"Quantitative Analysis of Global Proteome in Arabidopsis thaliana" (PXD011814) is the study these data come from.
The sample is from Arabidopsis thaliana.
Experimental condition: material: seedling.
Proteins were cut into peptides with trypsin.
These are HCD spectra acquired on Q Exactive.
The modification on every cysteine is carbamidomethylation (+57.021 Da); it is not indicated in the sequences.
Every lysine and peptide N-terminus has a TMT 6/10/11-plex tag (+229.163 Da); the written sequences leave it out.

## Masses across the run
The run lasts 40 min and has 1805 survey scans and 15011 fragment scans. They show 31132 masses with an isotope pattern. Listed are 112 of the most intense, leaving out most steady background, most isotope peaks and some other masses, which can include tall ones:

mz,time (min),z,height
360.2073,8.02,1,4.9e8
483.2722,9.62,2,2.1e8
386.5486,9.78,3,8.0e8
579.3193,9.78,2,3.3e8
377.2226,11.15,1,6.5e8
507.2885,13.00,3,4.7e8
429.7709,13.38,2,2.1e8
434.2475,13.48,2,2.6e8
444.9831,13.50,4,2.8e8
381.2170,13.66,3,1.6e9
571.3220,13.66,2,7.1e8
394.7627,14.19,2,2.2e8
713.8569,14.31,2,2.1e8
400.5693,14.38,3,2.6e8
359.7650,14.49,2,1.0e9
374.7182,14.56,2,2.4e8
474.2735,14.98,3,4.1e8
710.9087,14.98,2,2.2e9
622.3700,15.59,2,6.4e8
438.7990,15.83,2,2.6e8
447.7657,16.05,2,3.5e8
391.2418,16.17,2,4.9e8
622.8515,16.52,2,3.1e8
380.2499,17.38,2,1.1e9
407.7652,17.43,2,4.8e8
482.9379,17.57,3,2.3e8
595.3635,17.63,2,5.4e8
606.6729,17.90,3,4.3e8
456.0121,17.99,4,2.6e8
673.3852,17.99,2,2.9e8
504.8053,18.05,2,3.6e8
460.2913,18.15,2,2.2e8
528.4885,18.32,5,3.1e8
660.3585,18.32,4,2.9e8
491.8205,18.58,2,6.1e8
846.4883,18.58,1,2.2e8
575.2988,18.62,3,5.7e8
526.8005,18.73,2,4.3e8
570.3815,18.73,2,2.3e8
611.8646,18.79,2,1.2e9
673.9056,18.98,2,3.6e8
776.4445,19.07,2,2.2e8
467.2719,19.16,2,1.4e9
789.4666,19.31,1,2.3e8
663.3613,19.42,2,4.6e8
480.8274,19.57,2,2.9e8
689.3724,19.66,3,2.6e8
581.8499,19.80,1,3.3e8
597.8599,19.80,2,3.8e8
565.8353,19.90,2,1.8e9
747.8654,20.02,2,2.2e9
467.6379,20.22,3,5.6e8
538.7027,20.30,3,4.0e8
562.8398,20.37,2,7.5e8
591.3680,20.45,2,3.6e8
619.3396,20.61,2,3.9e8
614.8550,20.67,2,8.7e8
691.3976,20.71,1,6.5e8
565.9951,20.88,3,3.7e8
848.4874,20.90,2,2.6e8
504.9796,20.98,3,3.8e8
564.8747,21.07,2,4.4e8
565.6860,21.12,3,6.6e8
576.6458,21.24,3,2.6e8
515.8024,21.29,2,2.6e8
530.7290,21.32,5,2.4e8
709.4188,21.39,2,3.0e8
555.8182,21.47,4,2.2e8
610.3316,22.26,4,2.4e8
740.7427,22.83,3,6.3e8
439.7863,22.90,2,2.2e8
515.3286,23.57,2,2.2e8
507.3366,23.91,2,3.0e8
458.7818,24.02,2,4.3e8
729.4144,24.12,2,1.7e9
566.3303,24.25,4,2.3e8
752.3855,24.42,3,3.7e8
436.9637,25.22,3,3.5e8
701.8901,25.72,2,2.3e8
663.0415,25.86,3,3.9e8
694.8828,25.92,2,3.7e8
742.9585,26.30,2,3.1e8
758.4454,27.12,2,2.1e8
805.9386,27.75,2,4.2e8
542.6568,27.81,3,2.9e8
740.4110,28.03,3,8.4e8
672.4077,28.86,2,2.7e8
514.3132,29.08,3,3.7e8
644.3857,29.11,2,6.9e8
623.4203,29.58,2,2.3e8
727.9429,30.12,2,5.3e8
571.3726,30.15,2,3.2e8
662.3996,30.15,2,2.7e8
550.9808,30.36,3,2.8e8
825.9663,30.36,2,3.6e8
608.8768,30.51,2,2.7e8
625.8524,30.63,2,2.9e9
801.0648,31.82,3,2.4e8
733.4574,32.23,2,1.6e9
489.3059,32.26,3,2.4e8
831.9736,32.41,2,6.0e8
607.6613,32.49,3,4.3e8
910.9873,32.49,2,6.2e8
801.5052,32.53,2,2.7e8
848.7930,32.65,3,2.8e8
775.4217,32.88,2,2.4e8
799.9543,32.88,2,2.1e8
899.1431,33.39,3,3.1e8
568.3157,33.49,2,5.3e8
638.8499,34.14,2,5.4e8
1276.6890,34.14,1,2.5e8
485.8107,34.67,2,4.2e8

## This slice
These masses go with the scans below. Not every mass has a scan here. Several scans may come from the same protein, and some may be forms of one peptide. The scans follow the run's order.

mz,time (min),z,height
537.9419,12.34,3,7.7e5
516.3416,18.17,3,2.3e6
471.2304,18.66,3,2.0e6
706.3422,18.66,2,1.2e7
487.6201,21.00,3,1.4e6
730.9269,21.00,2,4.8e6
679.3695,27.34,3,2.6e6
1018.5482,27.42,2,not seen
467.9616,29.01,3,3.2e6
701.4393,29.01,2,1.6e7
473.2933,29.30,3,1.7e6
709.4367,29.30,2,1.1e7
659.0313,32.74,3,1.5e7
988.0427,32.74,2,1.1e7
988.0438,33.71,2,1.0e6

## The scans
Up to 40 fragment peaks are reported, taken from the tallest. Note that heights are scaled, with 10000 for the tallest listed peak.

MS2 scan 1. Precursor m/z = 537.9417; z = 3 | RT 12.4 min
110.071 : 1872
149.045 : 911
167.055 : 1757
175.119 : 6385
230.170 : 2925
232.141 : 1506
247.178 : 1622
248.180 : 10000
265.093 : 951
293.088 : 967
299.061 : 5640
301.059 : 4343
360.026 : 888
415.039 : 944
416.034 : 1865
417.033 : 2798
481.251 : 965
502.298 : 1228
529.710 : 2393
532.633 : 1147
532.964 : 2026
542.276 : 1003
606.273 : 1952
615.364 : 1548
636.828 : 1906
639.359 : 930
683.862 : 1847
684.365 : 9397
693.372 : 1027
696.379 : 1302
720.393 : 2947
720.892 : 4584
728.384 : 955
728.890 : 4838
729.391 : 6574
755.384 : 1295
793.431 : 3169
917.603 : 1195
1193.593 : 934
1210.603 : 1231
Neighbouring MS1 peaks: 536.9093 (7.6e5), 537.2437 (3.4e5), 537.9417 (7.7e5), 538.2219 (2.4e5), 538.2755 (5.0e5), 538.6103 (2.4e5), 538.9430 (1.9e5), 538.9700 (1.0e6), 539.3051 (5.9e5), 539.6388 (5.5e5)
Likeliest peptide: M(ox)DNVNPGHEVVR, 99%
From: Probable sucrose-phosphatase 3b (SPP3B, Q93XN8)
Annotation:
175.119: y1
502.298: y4
639.359: y5
696.379: y6
793.431: y7
606.273: b3
542.276: b3-CH4SO
755.384: b5-CH4SO
110.071: H immonium
230.170: tag ion

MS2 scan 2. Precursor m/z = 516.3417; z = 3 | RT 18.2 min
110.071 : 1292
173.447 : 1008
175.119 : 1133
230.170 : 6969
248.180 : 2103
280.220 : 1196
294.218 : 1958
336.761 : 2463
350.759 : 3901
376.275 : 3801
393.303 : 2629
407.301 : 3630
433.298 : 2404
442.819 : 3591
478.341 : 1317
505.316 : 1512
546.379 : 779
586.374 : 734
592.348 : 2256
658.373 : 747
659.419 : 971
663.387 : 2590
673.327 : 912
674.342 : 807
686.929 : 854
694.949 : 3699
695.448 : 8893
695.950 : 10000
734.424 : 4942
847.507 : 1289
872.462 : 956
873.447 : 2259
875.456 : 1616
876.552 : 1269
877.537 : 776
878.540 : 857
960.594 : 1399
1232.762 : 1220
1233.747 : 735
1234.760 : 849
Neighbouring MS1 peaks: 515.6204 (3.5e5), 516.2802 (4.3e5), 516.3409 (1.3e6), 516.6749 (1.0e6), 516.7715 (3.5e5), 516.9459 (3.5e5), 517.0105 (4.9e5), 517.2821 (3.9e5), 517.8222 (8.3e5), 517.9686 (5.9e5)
Likeliest peptide: KLIAASEK, 99%
From: Thylakoid ADP,ATP carrier protein, chloroplastic (TAAC, Q9M024)
Annotation:
376.275: y1
505.316: y2
592.348: y3
663.387: y4
734.424: y5
847.507: y6
960.594: y7
294.218: b1²⁺
350.759: b2²⁺
407.301: b3²⁺
442.819: b4²⁺
478.341: b5²⁺
586.374: b7²⁺
230.170: tag ion

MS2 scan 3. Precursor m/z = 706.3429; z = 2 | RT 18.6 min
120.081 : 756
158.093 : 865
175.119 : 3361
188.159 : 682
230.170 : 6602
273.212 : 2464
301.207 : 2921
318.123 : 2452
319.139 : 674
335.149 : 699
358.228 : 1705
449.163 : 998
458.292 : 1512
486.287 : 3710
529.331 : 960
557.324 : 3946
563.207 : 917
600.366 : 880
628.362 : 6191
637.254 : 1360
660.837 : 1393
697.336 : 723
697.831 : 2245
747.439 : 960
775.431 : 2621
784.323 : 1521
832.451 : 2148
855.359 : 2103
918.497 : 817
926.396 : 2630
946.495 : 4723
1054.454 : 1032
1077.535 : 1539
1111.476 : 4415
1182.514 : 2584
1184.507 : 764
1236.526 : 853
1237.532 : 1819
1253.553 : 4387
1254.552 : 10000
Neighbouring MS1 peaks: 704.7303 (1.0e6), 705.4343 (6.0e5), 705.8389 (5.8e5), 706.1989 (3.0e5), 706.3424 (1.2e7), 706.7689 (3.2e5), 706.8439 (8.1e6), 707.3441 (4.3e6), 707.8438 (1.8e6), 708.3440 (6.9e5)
Likeliest peptide: AGQAAFGNMCR, 99%
From: Large ribosomal subunit protein uL4y (RPL4D, P49691) (or a close relative)
Annotation:
175.119: y1
335.149: y2
637.254: y5
784.323: y6
855.359: y7
926.396: y8
1054.454: y9
1111.476: y10
301.207: b1
358.228: b2
486.287: b3
557.324: b4
628.362: b5
775.431: b6
832.451: b7
946.495: b8
1077.535: b9
158.093: y1-NH3
318.123: y2-NH3
449.163: y3-NH3
563.207: y4-NH3
273.212: a1
458.292: a3
529.331: a4
600.366: a5
747.439: a6
918.497: a8
697.336: parent-H2O²⁺
697.831: parent-NH3²⁺
319.139: internal FGN
120.081: F immonium
230.170: tag ion

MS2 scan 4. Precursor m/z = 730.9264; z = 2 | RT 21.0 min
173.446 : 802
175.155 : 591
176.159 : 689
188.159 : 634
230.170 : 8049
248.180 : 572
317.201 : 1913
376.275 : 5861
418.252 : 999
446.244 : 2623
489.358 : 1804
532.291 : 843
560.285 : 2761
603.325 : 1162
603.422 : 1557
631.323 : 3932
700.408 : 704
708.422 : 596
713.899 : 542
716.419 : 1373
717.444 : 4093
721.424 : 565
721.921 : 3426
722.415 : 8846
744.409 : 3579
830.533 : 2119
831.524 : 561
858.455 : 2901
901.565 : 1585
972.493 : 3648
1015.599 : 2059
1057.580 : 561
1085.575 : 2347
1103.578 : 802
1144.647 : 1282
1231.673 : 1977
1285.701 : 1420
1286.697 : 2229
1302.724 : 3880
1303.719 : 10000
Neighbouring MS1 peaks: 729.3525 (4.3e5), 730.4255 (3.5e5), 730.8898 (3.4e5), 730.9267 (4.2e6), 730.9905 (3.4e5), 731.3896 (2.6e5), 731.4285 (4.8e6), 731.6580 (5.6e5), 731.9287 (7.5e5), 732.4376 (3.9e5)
Likeliest peptide: SENALNNLK, 99%
From: Probable sucrose-phosphatase 3b (SPP3B, Q93XN8)
Annotation:
376.275: y1
489.358: y2
717.444: y4
830.533: y5
901.565: y6
1015.599: y7
1144.647: y8
317.201: b1
446.244: b2
560.285: b3
631.323: b4
744.409: b5
858.455: b6
972.493: b7
1085.575: b8
418.252: a2
532.291: a3
603.325: a4
1057.580: a8
721.921: parent-H2O²⁺
722.415: parent-NH3²⁺
230.170: tag ion

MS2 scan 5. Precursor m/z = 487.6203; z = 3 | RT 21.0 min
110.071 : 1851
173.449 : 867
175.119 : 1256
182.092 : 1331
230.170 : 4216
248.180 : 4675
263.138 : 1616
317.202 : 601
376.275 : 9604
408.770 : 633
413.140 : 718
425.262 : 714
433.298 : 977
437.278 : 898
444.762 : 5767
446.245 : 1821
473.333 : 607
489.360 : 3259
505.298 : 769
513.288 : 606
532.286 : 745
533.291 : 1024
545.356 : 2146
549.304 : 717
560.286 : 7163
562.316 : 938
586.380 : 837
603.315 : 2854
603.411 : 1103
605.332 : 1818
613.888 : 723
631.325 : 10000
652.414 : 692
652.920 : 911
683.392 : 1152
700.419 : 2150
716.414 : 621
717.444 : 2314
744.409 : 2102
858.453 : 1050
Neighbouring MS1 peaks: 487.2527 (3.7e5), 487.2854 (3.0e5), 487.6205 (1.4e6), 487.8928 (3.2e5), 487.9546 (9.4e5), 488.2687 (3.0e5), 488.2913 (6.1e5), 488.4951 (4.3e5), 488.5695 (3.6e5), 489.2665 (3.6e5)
The same neutral mass as scan 4, in a different charge state and at about the same time. The peaks in common include scan 4's b2, b3, b4, b5, b6, y1, y2 and y4.
Likeliest peptide: SENALNNLK, 99%
From: Probable sucrose-phosphatase 3b (SPP3B, Q93XN8)
Annotation:
376.275: y1
489.360: y2
717.444: y4
317.202: b1
446.245: b2
560.286: b3
631.325: b4
744.409: b5
858.453: b6
586.380: y3-NH3
700.419: y4-NH3
716.414: a5
230.170: tag ion

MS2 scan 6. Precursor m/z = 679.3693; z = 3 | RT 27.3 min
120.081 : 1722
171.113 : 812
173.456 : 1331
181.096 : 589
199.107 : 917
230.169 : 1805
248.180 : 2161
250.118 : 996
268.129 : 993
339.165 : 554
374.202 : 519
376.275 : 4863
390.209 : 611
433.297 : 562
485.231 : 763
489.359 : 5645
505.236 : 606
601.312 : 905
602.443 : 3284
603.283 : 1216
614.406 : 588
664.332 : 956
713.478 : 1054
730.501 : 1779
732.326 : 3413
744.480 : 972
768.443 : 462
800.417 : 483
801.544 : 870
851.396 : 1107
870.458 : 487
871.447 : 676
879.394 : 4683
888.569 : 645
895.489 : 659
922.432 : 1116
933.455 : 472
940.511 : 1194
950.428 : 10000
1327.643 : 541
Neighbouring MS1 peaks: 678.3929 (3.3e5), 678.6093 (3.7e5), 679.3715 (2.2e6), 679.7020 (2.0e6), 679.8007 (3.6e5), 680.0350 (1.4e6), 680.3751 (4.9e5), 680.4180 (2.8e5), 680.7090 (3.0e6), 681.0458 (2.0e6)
Likeliest peptide: EEDEFAPTSAQLLK, 99%
From: Thylakoid ADP,ATP carrier protein, chloroplastic (TAAC, Q9M024)
Annotation:
376.275: y1
489.359: y2
602.443: y3
730.501: y4
801.544: y5
888.569: y6
603.283: b3
732.326: b4
879.394: b5
950.428: b6
713.478: y4-NH3
851.396: a5
922.432: a6
171.113: internal PT-CO
181.096: internal PT-H2O
199.107: internal PT
485.231: internal PTSAQ
120.081: F immonium
230.169: tag ion

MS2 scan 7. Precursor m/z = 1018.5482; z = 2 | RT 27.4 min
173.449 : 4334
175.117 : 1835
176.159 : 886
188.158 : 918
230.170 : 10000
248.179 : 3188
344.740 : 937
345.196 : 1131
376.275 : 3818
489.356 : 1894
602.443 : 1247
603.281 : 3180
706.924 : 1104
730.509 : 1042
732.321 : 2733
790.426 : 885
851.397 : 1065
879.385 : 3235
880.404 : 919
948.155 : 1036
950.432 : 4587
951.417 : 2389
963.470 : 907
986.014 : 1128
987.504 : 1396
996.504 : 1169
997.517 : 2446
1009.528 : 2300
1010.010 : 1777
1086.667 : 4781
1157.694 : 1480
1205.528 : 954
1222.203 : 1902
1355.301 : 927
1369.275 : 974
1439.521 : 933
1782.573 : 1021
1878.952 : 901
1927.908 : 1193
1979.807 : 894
Same neutral mass as scan 6, in a different charge state and at about the same time. Shared peaks include that scan's b3, b4, b5, b6, y1, y2, y3 and y4.
Likeliest peptide: EEDEFAPTSAQLLK, 99%
From: Thylakoid ADP,ATP carrier protein, chloroplastic (TAAC, Q9M024)
Annotation:
376.275: y1
489.356: y2
602.443: y3
730.509: y4
1086.667: y8
1157.694: y9
603.281: b3
732.321: b4
879.385: b5
950.432: b6
851.397: a5
1009.528: parent-H2O²⁺
230.170: tag ion

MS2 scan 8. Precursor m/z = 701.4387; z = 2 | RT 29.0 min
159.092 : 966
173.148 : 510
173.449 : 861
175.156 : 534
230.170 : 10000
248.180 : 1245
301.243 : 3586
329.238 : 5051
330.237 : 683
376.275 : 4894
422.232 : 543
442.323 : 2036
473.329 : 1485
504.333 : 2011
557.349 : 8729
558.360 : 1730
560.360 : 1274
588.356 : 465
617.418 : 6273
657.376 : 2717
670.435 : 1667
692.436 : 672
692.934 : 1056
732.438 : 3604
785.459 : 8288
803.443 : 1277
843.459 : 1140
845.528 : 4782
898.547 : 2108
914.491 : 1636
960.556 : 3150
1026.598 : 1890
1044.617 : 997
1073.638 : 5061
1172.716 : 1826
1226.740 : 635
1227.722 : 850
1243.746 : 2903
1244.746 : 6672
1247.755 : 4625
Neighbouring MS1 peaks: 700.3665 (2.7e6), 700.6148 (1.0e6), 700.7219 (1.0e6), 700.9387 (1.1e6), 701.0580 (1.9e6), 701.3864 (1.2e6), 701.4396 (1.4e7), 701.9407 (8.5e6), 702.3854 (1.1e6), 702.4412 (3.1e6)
Likeliest peptide: VLDIDLQK, 99%
From: Inositol-3-phosphate synthase isozyme 1 (IPS1, P42801) (or a close relative)
Annotation:
376.275: y1
504.333: y2
617.418: y3
732.438: y4
845.528: y5
960.556: y6
1073.638: y7
329.238: b1
442.323: b2
557.349: b3
670.435: b4
785.459: b5
898.547: b6
1026.598: b7
301.243: a1
692.436: parent-H2O²⁺
230.170: tag ion
692.934: parent-H2O²⁺ iso1

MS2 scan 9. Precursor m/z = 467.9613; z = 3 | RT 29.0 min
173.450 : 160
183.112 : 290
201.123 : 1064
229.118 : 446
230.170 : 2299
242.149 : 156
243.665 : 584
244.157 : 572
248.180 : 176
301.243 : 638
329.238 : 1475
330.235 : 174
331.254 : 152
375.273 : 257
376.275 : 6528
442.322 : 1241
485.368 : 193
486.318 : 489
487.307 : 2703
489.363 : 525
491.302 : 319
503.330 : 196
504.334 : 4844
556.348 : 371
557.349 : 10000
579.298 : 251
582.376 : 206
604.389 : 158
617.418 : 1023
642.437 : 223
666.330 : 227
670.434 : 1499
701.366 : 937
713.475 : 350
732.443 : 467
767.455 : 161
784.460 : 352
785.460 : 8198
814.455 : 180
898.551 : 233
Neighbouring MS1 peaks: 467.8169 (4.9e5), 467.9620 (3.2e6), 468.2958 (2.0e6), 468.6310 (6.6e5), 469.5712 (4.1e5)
Same neutral mass as scan 8, in a different charge state and at about the same time. Recurring here: scan 8's b3, b4, b5, b6, y1, y2, y3 and y4.
Likeliest peptide: VLDIDLQK, 99%
From: Inositol-3-phosphate synthase isozyme 1 (IPS1, P42801) (or a close relative)
Annotation:
376.275: y1
504.334: y2
617.418: y3
732.443: y4
329.238: b1
442.322: b2
557.349: b3
670.434: b4
785.460: b5
898.551: b6
487.307: y2-NH3
244.157: y2-NH3²⁺
767.455: b5-H2O
301.243: a1
642.437: a4
201.123: internal LD-CO
229.118: internal LD
242.149: internal LQ
230.170: tag ion

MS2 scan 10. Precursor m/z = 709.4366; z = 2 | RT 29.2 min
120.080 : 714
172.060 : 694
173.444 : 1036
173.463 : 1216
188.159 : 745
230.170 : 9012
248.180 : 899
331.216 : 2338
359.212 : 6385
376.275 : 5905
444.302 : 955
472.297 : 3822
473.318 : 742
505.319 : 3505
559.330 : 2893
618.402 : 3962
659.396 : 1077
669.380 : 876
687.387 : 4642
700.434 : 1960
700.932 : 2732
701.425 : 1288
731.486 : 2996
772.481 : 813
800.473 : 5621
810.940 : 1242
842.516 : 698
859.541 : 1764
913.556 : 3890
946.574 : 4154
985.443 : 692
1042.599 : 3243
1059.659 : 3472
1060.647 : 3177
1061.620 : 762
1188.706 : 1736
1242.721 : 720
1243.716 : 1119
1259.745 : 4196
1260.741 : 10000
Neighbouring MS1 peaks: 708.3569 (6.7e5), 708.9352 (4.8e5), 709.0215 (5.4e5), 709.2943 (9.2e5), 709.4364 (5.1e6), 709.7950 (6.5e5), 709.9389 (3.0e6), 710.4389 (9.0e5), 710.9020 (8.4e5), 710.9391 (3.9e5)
Likeliest peptide: ELSQLLEK, 99%
From: Probable sucrose-phosphatase 3b (SPP3B, Q93XN8)
Annotation:
376.275: y1
505.319: y2
618.402: y3
731.486: y4
859.541: y5
946.574: y6
1059.659: y7
359.212: b1
472.297: b2
559.330: b3
687.387: b4
800.473: b5
913.556: b6
1042.599: b7
842.516: y5-NH3
669.380: b4-H2O
331.216: a1
444.302: a2
659.396: a4
772.481: a5
700.434: parent-H2O²⁺
230.170: tag ion
700.932: parent-H2O²⁺ iso1

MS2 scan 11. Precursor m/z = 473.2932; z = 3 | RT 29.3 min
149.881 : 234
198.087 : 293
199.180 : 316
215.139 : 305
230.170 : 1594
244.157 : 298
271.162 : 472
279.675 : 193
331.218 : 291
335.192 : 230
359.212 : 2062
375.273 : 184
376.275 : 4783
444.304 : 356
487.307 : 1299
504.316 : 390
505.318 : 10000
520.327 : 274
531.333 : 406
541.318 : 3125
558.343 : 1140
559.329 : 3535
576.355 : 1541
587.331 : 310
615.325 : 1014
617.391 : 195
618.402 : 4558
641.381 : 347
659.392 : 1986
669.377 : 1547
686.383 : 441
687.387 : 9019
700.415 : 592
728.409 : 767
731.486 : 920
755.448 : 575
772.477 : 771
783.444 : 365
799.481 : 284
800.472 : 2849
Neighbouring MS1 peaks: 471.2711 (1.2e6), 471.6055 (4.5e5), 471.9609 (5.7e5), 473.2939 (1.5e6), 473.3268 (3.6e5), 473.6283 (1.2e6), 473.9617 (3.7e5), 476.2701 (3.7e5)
Same neutral mass as scan 10, at another charge and at about the same time. Recurring here: that scan's b1, b3, b4, b5, y1, y2, y3 and y4.
Likeliest peptide: ELSQLLEK, 99%
From: Probable sucrose-phosphatase 3b (SPP3B, Q93XN8)
Annotation:
376.275: y1
505.318: y2
618.402: y3
731.486: y4
359.212: b1
559.329: b3
687.387: b4
800.472: b5
487.307: y2-H2O
244.157: y2-H2O²⁺
541.318: b3-H2O
669.377: b4-H2O
783.444: b5-NH3
331.218: a1
444.304: a2
531.333: a3
659.392: a4
772.477: a5
230.170: tag ion

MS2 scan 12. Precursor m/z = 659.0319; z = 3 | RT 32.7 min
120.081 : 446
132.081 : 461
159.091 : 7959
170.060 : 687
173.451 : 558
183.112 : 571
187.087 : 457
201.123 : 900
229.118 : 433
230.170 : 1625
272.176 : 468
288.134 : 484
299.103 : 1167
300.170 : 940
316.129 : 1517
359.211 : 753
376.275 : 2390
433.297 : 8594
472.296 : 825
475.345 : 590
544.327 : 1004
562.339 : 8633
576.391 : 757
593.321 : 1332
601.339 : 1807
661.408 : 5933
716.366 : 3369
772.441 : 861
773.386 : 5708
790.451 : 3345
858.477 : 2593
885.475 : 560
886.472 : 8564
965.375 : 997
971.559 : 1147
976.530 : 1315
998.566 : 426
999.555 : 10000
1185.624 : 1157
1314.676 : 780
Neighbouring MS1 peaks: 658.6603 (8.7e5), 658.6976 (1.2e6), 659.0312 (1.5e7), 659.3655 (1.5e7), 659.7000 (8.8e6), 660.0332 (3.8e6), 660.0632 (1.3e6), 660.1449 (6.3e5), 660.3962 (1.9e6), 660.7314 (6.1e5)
Likeliest peptide: EIEN(deam)GILWEVEGK, 99%
From: Translationally-controlled tumor protein 1 (TCTP1, P31265)
Annotation:
376.275: y1
433.297: y2
562.339: y3
661.408: y4
790.451: y5
976.530: y6
359.211: b1
472.296: b2
601.339: b3
716.366: b4
773.386: b5
886.472: b6
999.555: b7
1185.624: b8
1314.676: b9
544.327: y3-H2O
772.441: y5-H2O
858.477: a6
971.559: a7
201.123: internal EV-CO
229.118: internal EV
272.176: internal LW-CO
288.134: internal WE-CO
300.170: internal LW
316.129: internal WE
159.091: W immonium
230.170: tag ion

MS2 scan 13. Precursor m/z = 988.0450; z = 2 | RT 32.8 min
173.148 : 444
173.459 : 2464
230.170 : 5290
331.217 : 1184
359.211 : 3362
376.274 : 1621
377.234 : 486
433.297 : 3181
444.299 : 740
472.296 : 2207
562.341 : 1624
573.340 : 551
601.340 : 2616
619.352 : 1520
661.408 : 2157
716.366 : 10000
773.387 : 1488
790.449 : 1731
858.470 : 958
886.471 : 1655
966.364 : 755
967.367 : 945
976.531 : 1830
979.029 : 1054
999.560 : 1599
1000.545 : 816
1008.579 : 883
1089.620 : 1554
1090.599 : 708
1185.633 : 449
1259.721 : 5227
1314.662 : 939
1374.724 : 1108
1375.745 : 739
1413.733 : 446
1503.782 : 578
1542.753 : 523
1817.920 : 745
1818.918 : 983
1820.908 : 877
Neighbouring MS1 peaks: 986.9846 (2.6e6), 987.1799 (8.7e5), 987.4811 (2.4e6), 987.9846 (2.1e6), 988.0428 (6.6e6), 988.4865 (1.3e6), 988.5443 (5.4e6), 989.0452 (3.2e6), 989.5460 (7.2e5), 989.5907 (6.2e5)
The same neutral mass as scan 12, in a different charge state and at about the same time. The peaks in common include scan 12's b8, b9, y1, y2, y3, y4, y5 and y6.
Likeliest peptide: EIEN(deam)GILWEVEGK, 99%
From: Translationally-controlled tumor protein 1 (TCTP1, P31265)
Annotation:
376.274: y1
433.297: y2
562.341: y3
661.408: y4
790.449: y5
976.531: y6
1089.620: y7
1259.721: y9
1503.782: y11
359.211: b1
472.296: b2
601.340: b3
716.366: b4
773.387: b5
886.471: b6
999.560: b7
1185.633: b8
1314.662: b9
1413.733: b10
331.217: a1
444.299: a2
573.340: a3
858.470: a6
979.029: parent-H2O²⁺
230.170: tag ion

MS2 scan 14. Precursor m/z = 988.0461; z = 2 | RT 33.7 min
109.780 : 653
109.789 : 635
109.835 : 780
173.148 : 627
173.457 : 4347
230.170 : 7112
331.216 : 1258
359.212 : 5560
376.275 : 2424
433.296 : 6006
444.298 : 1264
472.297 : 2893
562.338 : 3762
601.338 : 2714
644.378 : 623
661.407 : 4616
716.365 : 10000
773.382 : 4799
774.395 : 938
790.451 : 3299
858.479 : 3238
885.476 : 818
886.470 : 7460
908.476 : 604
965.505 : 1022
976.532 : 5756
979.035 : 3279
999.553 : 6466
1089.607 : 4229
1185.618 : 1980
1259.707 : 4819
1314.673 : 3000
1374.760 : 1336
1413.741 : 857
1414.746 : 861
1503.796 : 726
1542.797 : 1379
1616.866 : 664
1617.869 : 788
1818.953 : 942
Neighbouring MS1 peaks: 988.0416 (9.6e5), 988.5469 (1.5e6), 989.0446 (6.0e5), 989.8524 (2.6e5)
Same precursor as scan 13. Recurring here: that scan's y2, y3, y4, y5, y6, y7, y9 and y11.
Likeliest peptide: EIEN(deam)GILWEVEGK, 99%
From: Translationally-controlled tumor protein 1 (TCTP1, P31265)
Annotation:
376.275: y1
433.296: y2
562.338: y3
661.407: y4
790.451: y5
976.532: y6
1089.607: y7
1259.707: y9
1503.796: y11
1616.866: y12
359.212: b1
472.297: b2
601.338: b3
716.365: b4
773.382: b5
886.470: b6
999.553: b7
1314.673: b9
1413.741: b10
1542.797: b11
644.378: y4-NH3
331.216: a1
444.298: a2
858.479: a6
979.035: parent-H2O²⁺
230.170: tag ion
1414.746: b10 iso1
1617.869: y12 iso1

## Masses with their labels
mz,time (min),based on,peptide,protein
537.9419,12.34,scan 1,M(ox)DNVNPGHEVVR,SPP3B
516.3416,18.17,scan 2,KLIAASEK,TAAC
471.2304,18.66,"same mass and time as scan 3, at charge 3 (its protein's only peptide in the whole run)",AGQAAFGNMCR,RPL4D (or a close relative) (rests on one peptide)
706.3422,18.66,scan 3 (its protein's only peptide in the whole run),AGQAAFGNMCR,RPL4D (or a close relative) (rests on one peptide)
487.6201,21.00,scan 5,SENALNNLK,SPP3B
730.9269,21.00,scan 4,SENALNNLK,SPP3B
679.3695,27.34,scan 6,EEDEFAPTSAQLLK,TAAC
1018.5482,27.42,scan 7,EEDEFAPTSAQLLK,TAAC
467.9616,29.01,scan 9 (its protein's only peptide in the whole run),VLDIDLQK,IPS1 (or a close relative) (rests on one peptide)
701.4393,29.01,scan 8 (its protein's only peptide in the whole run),VLDIDLQK,IPS1 (or a close relative) (rests on one peptide)
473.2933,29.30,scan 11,ELSQLLEK,SPP3B
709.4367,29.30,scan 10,ELSQLLEK,SPP3B
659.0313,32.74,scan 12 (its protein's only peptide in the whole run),EIEN(deam)GILWEVEGK,TCTP1 (rests on one peptide)
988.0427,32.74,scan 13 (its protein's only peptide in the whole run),EIEN(deam)GILWEVEGK,TCTP1 (rests on one peptide)
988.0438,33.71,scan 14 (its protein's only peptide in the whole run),EIEN(deam)GILWEVEGK,TCTP1 (rests on one peptide)

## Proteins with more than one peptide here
- Scans 1, 4, 5, 10 and 11: 3 peptides of Probable sucrose-phosphatase 3b (SPP3B, Q93XN8). These scans cover residues 146-153, 233-241 and 279-290 of its 423 residues.
- Scans 2, 6 and 7: 2 peptides of Thylakoid ADP,ATP carrier protein, chloroplastic (TAAC, Q9M024). These scans cover residues 90-103 and 386-393 of its 415 residues.